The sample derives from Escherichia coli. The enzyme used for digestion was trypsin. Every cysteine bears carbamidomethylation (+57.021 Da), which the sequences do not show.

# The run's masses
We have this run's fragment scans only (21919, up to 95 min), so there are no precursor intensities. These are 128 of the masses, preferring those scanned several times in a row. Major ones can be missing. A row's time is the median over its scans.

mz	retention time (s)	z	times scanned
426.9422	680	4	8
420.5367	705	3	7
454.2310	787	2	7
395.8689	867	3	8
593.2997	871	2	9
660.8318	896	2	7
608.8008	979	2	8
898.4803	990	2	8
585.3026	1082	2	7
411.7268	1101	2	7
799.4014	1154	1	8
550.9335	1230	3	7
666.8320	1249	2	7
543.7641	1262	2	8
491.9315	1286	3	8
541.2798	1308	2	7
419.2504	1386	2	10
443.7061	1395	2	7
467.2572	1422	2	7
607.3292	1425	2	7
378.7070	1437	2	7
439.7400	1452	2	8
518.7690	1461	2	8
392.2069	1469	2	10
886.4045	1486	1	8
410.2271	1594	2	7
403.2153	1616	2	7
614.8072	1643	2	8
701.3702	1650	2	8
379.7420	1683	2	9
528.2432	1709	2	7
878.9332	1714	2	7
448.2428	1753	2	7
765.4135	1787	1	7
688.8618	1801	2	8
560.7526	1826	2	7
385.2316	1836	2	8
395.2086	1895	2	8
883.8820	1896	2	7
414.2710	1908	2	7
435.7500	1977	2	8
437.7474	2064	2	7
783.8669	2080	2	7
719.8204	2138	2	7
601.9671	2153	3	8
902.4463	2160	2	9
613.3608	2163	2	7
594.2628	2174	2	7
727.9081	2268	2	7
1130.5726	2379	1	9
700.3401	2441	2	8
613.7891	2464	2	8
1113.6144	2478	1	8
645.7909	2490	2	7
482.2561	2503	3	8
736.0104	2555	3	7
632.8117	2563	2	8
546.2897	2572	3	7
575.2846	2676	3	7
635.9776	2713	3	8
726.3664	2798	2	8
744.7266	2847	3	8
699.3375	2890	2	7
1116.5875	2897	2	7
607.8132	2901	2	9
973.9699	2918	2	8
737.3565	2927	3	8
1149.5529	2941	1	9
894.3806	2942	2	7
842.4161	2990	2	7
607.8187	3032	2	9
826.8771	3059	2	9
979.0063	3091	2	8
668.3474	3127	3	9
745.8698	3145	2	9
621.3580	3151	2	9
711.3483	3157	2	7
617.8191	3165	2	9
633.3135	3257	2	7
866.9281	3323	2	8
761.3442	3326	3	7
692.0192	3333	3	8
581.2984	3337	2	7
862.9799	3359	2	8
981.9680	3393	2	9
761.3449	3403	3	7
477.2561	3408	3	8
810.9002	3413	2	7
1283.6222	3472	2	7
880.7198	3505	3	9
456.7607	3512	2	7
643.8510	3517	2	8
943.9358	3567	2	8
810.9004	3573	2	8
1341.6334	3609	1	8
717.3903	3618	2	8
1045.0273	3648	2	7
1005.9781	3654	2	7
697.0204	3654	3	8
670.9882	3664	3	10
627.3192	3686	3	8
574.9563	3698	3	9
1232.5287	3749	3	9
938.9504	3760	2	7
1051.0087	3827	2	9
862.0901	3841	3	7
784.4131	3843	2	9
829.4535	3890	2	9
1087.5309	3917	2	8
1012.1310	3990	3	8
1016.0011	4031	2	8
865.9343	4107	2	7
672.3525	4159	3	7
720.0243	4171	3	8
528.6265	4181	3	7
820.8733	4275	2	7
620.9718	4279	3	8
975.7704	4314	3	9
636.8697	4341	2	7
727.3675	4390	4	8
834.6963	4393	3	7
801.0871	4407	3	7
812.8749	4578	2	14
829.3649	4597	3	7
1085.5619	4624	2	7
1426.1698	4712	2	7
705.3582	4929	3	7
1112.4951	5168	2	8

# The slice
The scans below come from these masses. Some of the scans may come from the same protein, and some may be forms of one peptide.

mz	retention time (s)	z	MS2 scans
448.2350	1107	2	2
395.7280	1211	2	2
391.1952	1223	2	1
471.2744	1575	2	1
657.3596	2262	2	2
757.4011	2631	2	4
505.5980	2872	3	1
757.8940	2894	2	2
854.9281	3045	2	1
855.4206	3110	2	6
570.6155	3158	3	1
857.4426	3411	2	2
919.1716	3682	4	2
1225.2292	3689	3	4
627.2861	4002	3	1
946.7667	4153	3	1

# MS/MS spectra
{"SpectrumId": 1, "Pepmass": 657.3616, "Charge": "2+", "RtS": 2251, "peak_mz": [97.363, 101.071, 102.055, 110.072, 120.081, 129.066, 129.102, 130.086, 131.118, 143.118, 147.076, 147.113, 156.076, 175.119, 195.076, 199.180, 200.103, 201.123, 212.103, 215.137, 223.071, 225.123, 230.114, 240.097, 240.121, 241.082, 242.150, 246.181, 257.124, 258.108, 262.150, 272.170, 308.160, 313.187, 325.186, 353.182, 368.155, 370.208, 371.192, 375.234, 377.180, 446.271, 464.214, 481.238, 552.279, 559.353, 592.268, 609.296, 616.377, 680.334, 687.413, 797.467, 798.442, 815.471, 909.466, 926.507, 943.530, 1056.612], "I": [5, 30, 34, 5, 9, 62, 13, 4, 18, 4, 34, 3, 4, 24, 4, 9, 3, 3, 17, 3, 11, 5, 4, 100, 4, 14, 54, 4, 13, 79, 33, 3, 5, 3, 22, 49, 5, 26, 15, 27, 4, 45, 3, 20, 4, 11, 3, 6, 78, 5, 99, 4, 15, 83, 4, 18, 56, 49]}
Ranking:
1. EQLQQAGLALSR, 0.99
Annotated peaks:
* 175.119 = y1
* 262.150 = y2
* 375.234 = y3
* 446.271 = y4
* 559.353 = y5
* 616.377 = y6
* 687.413 = y7
* 815.471 = y8
* 943.530 = y9
* 1056.612 = y10
* 258.108 = b2
* 371.192 = b3
* 797.467 = y8-18
* 798.442 = y8-17
* 926.507 = y9-17
* 240.097 = b2-18
* 241.082 = b2-17
* 353.182 = b3-18
* 481.238 = b4-18
* 609.296 = b5-18
* 680.334 = b6-18
* 102.055 = a1
* 230.114 = a2
* 129.066 = int(AG)
* 200.103 = int(QA)
* 201.123 = int(LS)
* 242.150 = int(QL)
* 257.124 = int(QQ)
* 313.187 = int(AGLA)
* 370.208 = int(QLQ)
* 101.071 = immonium Q

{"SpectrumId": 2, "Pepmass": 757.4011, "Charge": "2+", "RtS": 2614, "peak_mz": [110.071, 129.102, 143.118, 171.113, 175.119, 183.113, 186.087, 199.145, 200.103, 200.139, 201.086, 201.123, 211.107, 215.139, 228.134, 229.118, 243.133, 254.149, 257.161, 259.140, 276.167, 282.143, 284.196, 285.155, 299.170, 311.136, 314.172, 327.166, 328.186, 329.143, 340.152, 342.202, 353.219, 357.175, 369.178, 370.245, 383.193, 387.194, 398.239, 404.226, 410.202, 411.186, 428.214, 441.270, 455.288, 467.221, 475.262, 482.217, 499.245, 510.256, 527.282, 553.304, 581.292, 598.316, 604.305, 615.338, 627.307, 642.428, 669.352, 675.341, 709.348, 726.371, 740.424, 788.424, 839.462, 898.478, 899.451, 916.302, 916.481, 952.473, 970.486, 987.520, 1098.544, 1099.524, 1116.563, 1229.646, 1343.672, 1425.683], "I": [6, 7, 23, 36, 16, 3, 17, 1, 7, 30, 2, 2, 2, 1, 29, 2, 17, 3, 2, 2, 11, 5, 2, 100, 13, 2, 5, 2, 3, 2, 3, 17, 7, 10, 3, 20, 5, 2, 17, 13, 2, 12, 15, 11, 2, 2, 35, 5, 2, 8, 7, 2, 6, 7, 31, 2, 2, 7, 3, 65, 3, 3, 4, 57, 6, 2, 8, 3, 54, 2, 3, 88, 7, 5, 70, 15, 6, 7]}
Ranking:
1. VANLEAQLAEAQTR, 0.99
Annotated peaks:
* 175.119 = y1
* 276.167 = y2
* 404.226 = y3
* 475.262 = y4
* 604.305 = y5
* 675.341 = y6
* 788.424 = y7
* 916.481 = y8
* 987.520 = y9
* 1116.563 = y10
* 1229.646 = y11
* 171.113 = b2
* 285.155 = b3
* 398.239 = b4
* 527.282 = b5
* 598.316 = b6
* 726.371 = b7
* 839.462 = b8
* 259.140 = y2-17
* 387.194 = y3-17
* 898.478 = y8-18
* 899.451 = y8-17
* 970.486 = y9-17
* 1098.544 = y10-18
* 510.256 = b5-17
* 581.292 = b6-17
* 709.348 = b7-17
* 143.118 = a2
* 257.161 = a3
* 370.245 = a4
* 186.087 = int(AN)
* 200.103 = int(AQ)
* 200.139 = int(NL-28)
* 201.086 = int(EA)
* 215.139 = int(LE-28)
* 228.134 = int(NL)
* 243.133 = int(LE)
* 299.170 = int(ANL)
* 311.136 = int(EAQ-18)
* 314.172 = int(LEA)
* 329.143 = int(EAQ)
* 357.175 = int(NLE)
* 428.214 = int(ANLE)

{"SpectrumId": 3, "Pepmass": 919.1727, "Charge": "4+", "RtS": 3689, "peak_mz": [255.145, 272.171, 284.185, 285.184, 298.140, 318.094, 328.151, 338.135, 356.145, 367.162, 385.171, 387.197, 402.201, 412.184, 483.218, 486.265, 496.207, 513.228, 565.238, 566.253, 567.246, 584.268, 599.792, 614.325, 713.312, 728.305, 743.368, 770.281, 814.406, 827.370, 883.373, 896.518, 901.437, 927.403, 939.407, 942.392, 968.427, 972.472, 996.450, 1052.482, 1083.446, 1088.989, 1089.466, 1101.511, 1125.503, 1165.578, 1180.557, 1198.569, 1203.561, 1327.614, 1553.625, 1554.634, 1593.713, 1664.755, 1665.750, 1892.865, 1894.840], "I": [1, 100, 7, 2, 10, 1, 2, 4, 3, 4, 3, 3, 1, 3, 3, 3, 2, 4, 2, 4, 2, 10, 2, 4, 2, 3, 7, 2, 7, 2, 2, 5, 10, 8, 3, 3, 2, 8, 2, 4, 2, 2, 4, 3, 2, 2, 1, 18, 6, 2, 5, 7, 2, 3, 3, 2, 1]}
Ranking:
1. TPEGQAPEEIIMDQHEEIEAVEPEASAEQVDPR, 0.99
Annotated peaks:
* 272.171 = y2
* 387.197 = y3
* 486.265 = y4
* 614.325 = y5
* 743.368 = y6
* 814.406 = y7
* 901.437 = y8
* 972.472 = y9
* 1101.511 = y10
* 1198.569 = y11
* 599.792 = y11^2
* 1327.614 = y12
* 328.151 = b3
* 385.171 = b4
* 513.228 = b5
* 584.268 = b6
* 939.407 = b9
* 1052.482 = b10
* 1165.578 = b11
* 1088.989 = b19^2
* 255.145 = y2-17
* 1180.557 = y11-18
* 1664.755 = y30-18^2
* 367.162 = b4-18
* 496.207 = b5-17
* 566.253 = b6-18
* 567.246 = b6-17
* 298.140 = int(APE)
* 338.135 = int(PEE-18)
* 356.145 = int(PEE)
* 412.184 = int(PEGQ)
* 483.218 = int(PEGQA)

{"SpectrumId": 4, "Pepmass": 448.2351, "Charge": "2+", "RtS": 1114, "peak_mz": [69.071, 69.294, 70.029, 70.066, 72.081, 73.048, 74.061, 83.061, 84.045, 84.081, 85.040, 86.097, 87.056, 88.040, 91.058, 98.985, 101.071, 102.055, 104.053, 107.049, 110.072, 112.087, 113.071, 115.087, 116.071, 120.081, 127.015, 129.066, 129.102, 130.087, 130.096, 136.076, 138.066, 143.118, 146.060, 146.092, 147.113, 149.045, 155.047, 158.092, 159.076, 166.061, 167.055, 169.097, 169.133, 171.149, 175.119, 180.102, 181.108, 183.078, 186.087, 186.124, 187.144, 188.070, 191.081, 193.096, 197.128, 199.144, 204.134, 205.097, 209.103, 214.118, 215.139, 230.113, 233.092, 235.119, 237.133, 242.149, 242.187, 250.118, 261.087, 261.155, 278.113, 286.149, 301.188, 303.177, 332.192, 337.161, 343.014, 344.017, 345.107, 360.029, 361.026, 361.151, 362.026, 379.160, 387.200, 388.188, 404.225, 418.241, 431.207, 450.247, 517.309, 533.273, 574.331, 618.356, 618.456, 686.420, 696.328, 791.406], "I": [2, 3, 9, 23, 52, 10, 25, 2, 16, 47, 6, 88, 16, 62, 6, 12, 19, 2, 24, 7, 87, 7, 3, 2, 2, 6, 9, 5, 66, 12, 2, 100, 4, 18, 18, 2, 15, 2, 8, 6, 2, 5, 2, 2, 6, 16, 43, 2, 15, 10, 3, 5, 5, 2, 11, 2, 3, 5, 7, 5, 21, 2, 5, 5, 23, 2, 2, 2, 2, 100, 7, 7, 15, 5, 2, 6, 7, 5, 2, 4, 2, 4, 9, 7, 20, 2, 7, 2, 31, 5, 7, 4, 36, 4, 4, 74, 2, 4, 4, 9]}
Ranking:
1. NYTITQR, 0.99
Annotated peaks:
* 175.119 = y1
* 303.177 = y2
* 404.225 = y3
* 517.309 = y4
* 618.356 = y5
* 278.113 = b2
* 379.160 = b3
* 158.092 = y1-17
* 286.149 = y2-17
* 387.200 = y3-17
* 261.087 = b2-17
* 361.151 = b3-18
* 87.056 = a1
* 250.118 = a2
* 74.061 = immonium T
* 84.045 = immonium Q-17
* 86.097 = immonium L/I
* 101.071 = immonium Q
* 112.087 = immonium R-17
* 136.076 = immonium Y

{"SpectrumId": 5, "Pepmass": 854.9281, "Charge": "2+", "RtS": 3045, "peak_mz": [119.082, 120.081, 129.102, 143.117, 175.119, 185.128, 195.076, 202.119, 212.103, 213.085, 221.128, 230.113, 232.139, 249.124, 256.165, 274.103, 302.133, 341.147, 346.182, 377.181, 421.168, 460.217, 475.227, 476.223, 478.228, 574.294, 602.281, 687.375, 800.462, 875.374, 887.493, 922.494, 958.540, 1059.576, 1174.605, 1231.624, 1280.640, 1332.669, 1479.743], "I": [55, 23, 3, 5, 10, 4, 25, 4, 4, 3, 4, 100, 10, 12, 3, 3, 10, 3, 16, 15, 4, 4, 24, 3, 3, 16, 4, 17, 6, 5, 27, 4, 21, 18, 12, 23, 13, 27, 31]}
Ranking:
1. TQFTGDTASLLVENGR, 0.99
Annotated peaks:
* 175.119 = y1
* 232.139 = y2
* 346.182 = y3
* 475.227 = y4
* 574.294 = y5
* 687.375 = y6
* 800.462 = y7
* 887.493 = y8
* 1059.576 = y10
* 1174.605 = y11
* 1231.624 = y12
* 1332.669 = y13
* 1479.743 = y14
* 230.113 = b2
* 377.181 = b3
* 478.228 = b4
* 212.103 = b2-18
* 213.085 = b2-17
* 460.217 = b4-18
* 202.119 = a2
* 221.128 = int(FT-28)
* 249.124 = int(FT)
* 274.103 = int(TGD)
* 421.168 = int(FTGD)
* 120.081 = immonium F

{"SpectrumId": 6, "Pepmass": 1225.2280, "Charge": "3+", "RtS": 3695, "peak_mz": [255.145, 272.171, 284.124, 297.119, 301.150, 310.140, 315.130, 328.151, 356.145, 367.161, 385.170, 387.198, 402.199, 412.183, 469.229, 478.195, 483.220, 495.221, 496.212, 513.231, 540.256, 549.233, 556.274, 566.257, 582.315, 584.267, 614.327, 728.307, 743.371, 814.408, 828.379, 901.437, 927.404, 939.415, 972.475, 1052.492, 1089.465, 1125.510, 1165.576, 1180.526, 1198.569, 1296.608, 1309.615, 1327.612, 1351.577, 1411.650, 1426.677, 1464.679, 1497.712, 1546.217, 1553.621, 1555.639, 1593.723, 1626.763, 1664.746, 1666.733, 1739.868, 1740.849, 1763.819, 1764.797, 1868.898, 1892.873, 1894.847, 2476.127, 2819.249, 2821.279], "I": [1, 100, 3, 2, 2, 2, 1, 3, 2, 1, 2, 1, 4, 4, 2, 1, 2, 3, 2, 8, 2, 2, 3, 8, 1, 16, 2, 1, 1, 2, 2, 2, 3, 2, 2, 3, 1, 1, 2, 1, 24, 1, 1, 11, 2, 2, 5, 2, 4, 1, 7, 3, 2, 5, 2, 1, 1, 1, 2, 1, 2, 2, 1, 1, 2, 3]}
Same neutral mass as scan 3, at another charge and at about the same time. The peaks in common include that scan's y3, y5, y6, y7, y8, y9, y11 and y12.
Ranking:
1. TPEGQAPEEIIMDQHEEIEAVEPEASAEQVDPR, 0.99
Annotated peaks:
* 272.171 = y2
* 387.198 = y3
* 614.327 = y5
* 743.371 = y6
* 814.408 = y7
* 901.437 = y8
* 972.475 = y9
* 1198.569 = y11
* 1327.612 = y12
* 1426.677 = y13
* 1497.712 = y14
* 1626.763 = y15
* 1739.868 = y16
* 1868.898 = y17
* 328.151 = b3
* 385.170 = b4
* 513.231 = b5
* 584.267 = b6
* 939.415 = b9
* 1052.492 = b10
* 1165.576 = b11
* 1296.608 = b12
* 1411.650 = b13
* 2476.127 = b22
* 255.145 = y2-17
* 1309.615 = y12-18
* 1180.526 = y21-18^2
* 310.140 = b3-18
* 367.161 = b4-18
* 495.221 = b5-18
* 496.212 = b5-17
* 566.257 = b6-18
* 556.274 = a6
* 284.124 = int(PEG)
* 297.119 = int(EGQ-18)
* 315.130 = int(EGQ)
* 356.145 = int(PEE)
* 412.183 = int(PEGQ)
* 469.229 = int(PEEI)
* 483.220 = int(PEGQA)
* 582.315 = int(PEEII)

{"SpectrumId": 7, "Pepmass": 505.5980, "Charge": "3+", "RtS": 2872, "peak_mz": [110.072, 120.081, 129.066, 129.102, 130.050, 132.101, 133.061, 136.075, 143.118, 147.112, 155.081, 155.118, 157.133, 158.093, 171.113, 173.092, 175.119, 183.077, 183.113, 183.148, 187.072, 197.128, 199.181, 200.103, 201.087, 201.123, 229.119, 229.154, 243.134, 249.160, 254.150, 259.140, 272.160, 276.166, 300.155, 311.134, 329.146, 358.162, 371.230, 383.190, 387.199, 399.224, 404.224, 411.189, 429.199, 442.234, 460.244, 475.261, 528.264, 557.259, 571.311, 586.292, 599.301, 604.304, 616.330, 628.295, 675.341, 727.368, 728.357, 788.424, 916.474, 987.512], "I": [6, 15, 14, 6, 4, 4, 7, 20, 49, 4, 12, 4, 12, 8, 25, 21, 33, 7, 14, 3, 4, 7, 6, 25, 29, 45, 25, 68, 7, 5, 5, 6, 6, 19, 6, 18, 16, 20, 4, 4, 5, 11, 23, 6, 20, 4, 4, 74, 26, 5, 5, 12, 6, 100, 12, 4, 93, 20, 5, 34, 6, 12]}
Compared with scan 2, the neutral mass is about 0.98 Da heavier. Shared peaks include that scan's y2, y3, y4, y5, y6, y7, y8 and y9. Moved by the same mass: that scan's b4 to 399.224, b5 to 528.264, b6 to 599.301, b7 to 727.368.
Ranking:
1. VAN(deam)LEAQLAEAQTR, 0.98
Annotated peaks:
* 175.119 = y1
* 276.166 = y2
* 404.224 = y3
* 475.261 = y4
* 604.304 = y5
* 675.341 = y6
* 788.424 = y7
* 916.474 = y8
* 987.512 = y9
* 171.113 = b2
* 399.224 = b4
* 528.264 = b5
* 599.301 = b6
* 727.368 = b7
* 158.093 = y1-17
* 259.140 = y2-17
* 387.199 = y3-17
* 586.292 = y5-18
* 143.118 = a2
* 371.230 = a4
* 571.311 = a6
* 173.092 = int(EA-28)
* 183.077 = int(EA-18)
* 187.072 = int(AN(deam))
* 200.103 = int(AQ)
* 201.087 = int(EA)
* 201.123 = int(N(deam)L-28)
* 229.119 = int(N(deam)L)
* 243.134 = int(LE)
* 300.155 = int(AN(deam)L)
* 311.134 = int(EAQ-18)
* 329.146 = int(EAQ)
* 358.162 = int(N(deam)LE)
* 429.199 = int(AN(deam)LE)

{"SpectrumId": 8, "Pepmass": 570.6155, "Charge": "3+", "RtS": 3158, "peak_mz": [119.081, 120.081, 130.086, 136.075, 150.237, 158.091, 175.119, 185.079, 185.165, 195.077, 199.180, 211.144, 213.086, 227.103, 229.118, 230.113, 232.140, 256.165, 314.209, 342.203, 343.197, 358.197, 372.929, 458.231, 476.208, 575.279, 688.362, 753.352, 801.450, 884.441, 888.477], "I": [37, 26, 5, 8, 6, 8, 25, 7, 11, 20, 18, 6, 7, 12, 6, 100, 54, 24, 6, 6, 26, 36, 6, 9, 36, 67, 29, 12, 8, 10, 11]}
Compared with scan 5, this peptide measures about 0.98 Da heavier. The peaks in common include that scan's b2, y1 and y2. Moved by the same mass: scan 5's y4 to 476.208, y5 to 575.279, y6 to 688.362, y7 to 801.450, y8 to 888.477.
Ranking:
1. TQFTGDTASLLVEN(deam)GR, 0.99
Annotated peaks:
* 175.119 = y1
* 232.140 = y2
* 476.208 = y4
* 575.279 = y5
* 688.362 = y6
* 801.450 = y7
* 888.477 = y8
* 230.113 = b2
* 158.091 = y1-17
* 213.086 = b2-17
* 229.118 = int(VE)
* 314.209 = int(SLL)
* 342.203 = int(LVE)
* 120.081 = immonium F

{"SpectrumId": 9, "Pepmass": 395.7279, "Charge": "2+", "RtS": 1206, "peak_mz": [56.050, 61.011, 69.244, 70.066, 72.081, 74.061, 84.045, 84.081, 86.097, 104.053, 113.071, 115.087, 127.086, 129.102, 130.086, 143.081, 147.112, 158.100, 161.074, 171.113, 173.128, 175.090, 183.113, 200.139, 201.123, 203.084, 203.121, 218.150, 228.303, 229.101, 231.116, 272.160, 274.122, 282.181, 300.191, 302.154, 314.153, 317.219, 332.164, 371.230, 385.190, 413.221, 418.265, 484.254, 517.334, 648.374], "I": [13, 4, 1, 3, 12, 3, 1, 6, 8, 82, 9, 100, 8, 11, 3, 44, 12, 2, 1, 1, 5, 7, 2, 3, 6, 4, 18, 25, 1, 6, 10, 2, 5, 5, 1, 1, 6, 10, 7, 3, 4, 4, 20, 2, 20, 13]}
Ranking:
1. AAMVTVAK, 0.99
Annotated peaks:
* 147.112 = y1
* 218.150 = y2
* 317.219 = y3
* 418.265 = y4
* 517.334 = y5
* 648.374 = y6
* 143.081 = b2
* 274.122 = b3
* 129.102 = y1-18
* 130.086 = y1-17
* 200.139 = y2-18
* 201.123 = y2-17
* 300.191 = y3-17
* 115.087 = a2
* 171.113 = int(VA)
* 175.090 = int(AM-28)
* 203.084 = int(AM)
* 203.121 = int(MV-28)
* 231.116 = int(MV)
* 272.160 = int(TVA)
* 302.154 = int(AMV)
* 314.153 = int(MVT-18)
* 332.164 = int(MVT)
* 371.230 = int(VTVA)
* 72.081 = immonium V
* 74.061 = immonium T
* 84.081 = immonium K-17
* 104.053 = immonium M

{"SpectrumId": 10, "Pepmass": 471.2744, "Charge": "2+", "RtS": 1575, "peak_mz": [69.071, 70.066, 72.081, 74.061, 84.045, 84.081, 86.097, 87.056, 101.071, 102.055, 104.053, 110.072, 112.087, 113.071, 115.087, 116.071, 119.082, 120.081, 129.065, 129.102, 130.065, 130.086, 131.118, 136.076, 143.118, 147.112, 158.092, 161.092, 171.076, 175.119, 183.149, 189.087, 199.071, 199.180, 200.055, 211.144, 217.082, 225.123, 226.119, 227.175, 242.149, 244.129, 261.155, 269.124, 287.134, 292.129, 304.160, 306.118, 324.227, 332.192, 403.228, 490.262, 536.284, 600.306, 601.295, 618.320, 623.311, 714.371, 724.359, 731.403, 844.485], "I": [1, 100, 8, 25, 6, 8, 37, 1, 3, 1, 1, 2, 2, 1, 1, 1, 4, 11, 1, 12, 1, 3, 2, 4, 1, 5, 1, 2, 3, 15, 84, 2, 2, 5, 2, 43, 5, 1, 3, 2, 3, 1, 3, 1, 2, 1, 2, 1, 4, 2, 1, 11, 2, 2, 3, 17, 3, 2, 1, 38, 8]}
Ranking:
1. PIIQSVER, 0.99
Annotated peaks:
* 175.119 = y1
* 304.160 = y2
* 403.228 = y3
* 490.262 = y4
* 618.320 = y5
* 731.403 = y6
* 844.485 = y7
* 211.144 = b2
* 324.227 = b3
* 158.092 = y1-17
* 287.134 = y2-17
* 600.306 = y5-18
* 601.295 = y5-17
* 714.371 = y6-17
* 183.149 = a2
* 199.180 = int(II-28)
* 227.175 = int(II)
* 242.149 = int(IQ)
* 70.066 = immonium P
* 72.081 = immonium V
* 84.045 = immonium E-18
* 86.097 = immonium L/I
* 101.071 = immonium Q
* 102.055 = immonium E
* 112.087 = immonium R-17

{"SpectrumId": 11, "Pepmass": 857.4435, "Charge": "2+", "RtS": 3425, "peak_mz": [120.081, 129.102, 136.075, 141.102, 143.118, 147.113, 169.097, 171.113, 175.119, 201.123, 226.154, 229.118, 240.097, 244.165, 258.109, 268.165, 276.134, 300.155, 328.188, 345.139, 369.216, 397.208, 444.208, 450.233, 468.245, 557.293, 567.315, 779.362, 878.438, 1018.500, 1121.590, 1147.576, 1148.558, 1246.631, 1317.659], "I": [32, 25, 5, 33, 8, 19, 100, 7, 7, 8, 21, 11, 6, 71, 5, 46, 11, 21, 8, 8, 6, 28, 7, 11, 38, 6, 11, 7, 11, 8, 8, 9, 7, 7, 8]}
Ranking: not identified

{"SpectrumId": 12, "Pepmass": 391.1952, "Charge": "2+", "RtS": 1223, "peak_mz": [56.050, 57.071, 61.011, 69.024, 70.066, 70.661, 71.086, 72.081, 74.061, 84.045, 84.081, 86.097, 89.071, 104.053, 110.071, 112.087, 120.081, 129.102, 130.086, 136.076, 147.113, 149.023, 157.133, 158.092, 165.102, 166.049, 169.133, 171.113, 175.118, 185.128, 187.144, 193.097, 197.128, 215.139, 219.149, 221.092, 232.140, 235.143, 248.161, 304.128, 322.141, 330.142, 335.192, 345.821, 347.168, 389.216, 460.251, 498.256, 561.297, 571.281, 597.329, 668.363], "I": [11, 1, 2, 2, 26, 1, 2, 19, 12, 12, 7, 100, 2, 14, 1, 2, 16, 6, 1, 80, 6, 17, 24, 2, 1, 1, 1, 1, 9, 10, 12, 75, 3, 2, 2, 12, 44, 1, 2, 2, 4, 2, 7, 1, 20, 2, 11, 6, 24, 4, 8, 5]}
Ranking:
1. GYTLN(deam)GR, 0.99
Annotated peaks:
* 175.118 = y1
* 232.140 = y2
* 347.168 = y3
* 460.251 = y4
* 561.297 = y5
* 221.092 = b2
* 322.141 = b3
* 158.092 = y1-17
* 330.142 = y3-17
* 304.128 = b3-18
* 193.097 = a2
* 187.144 = int(TL-28)
* 197.128 = int(TL-18)
* 215.139 = int(TL)
* 74.061 = immonium T
* 86.097 = immonium L/I
* 112.087 = immonium R-17
* 136.076 = immonium Y

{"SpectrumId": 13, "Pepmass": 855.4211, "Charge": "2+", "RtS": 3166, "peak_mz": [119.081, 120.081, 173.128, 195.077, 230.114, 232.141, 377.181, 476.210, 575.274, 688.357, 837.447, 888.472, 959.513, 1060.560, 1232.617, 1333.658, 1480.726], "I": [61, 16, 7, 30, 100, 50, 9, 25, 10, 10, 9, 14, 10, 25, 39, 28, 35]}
Same neutral mass as scan 8, at another charge and at about the same time. The peaks in common include scan 8's b2, y2, y4, y5, y6 and y8.
Ranking:
1. TQFTGDTASLLVEN(deam)GR, 0.99
Annotated peaks:
* 232.141 = y2
* 476.210 = y4
* 575.274 = y5
* 688.357 = y6
* 888.472 = y8
* 959.513 = y9
* 1060.560 = y10
* 1232.617 = y12
* 1333.658 = y13
* 1480.726 = y14
* 230.114 = b2
* 377.181 = b3
* 120.081 = immonium F

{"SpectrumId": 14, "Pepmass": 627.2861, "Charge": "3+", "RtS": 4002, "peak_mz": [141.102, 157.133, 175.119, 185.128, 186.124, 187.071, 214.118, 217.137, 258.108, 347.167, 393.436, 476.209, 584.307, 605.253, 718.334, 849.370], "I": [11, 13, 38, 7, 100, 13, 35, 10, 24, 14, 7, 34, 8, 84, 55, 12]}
Ranking:
1. NVGEAIADFNMIEEGDR, 0.99
Annotated peaks:
* 175.119 = y1
* 347.167 = y3
* 476.209 = y4
* 605.253 = y5
* 718.334 = y6
* 849.370 = y7
* 214.118 = b2
* 584.307 = b6
* 186.124 = a2
* 157.133 = int(AI-28)
* 185.128 = int(AI)
* 187.071 = int(GE)
* 258.108 = int(GEA)

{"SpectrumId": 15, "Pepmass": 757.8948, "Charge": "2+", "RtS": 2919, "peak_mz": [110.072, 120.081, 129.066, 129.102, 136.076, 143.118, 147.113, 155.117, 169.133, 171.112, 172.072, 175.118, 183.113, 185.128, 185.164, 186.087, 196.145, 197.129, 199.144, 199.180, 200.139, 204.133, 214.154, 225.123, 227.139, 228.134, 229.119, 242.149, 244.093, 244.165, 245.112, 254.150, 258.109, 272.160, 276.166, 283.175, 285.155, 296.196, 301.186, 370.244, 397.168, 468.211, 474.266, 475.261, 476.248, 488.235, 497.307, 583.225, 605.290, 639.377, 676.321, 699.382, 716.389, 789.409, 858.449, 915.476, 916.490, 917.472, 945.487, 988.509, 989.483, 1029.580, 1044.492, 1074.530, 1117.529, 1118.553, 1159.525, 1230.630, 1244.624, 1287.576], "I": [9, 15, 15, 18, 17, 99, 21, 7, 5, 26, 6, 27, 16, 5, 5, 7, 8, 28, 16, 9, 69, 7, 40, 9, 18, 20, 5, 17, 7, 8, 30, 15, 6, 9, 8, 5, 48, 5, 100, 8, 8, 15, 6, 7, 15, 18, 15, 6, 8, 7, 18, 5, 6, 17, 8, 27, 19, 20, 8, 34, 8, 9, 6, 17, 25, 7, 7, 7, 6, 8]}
The same neutral mass as scan 7, in a different charge state. A modification may sit on another residue here, which would move the fragments between the two sites. Recurring here: that scan's b2, y1 and y2.
Ranking:
1. VANLEAQLAEAQ(deam)TR, 0.95
Annotated peaks:
* 175.118 = y1
* 276.166 = y2
* 476.248 = y4
* 605.290 = y5
* 676.321 = y6
* 789.409 = y7
* 917.472 = y8
* 988.509 = y9
* 1230.630 = y11
* 171.112 = b2
* 285.155 = b3
* 143.118 = a2

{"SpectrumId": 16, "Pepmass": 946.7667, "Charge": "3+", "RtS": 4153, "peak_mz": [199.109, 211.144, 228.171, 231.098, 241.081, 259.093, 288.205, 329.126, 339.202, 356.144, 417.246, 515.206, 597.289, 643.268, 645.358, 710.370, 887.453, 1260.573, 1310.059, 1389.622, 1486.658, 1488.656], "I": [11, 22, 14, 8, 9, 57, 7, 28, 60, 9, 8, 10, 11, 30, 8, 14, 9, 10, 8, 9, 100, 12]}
Ranking:
1. EEIPLQPACWQPEEDENQLDELR, 0.90
Annotated peaks:
* 288.205 = y2
* 417.246 = y3
* 645.358 = y5
* 887.453 = y7
* 1260.573 = y10
* 1389.622 = y11
* 1486.658 = y12
* 259.093 = b2
* 710.370 = b6
* 241.081 = b2-18
* 231.098 = a2
* 211.144 = int(IP)
* 329.126 = int(PAC)
* 339.202 = int(PLQ)
* 356.144 = int(PEE)
* 515.206 = int(PACW)
* 643.268 = int(PACWQ)

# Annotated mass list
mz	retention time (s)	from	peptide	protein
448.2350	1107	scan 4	NYTITQR	bamC
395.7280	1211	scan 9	AAMVTVAK	grpE
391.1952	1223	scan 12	GYTLN(deam)GR	grpE
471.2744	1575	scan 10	PIIQSVER	xynR
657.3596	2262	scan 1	EQLQQAGLALSR	xynR
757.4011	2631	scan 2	VANLEAQLAEAQTR	grpE
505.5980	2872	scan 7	VAN(deam)LEAQLAEAQTR	grpE
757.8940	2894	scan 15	VANLEAQLAEAQ(deam)TR	grpE
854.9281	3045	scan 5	TQFTGDTASLLVENGR	bamC
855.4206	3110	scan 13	TQFTGDTASLLVEN(deam)GR	bamC
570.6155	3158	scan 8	TQFTGDTASLLVEN(deam)GR	bamC
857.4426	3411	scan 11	unknown	-
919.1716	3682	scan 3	TPEGQAPEEIIMDQHEEIEAVEPEASAEQVDPR	grpE
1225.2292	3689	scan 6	TPEGQAPEEIIMDQHEEIEAVEPEASAEQVDPR	grpE
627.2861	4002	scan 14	NVGEAIADFNMIEEGDR	ttcA
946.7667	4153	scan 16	EEIPLQPACWQPEEDENQLDELR	ttcA

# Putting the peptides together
- Scans 1 and 10: 2 peptides of HTH-type transcriptional regulator XynR (xynR, P77300). These scans cover residues 2-9 and 235-246 of its 252 residues.
- Scans 2, 3, 6, 7, 9, 12 and 15: 4 peptides of Protein GrpE (grpE, P09372). These scans cover residues 8-40, 44-57, 177-183 and 187-194 of its 197 residues.
- Scans 4, 5, 8 and 13: 2 peptides of Outer membrane protein assembly factor BamC (bamC, P0A903). These scans cover residues 97-112 and 128-134 of its 344 residues.
- Scans 14 and 16: 2 peptides of tRNA-cytidine(32) 2-sulfurtransferase (ttcA, P76055). These scans cover residues 25-41 and 282-304 of its 311 residues.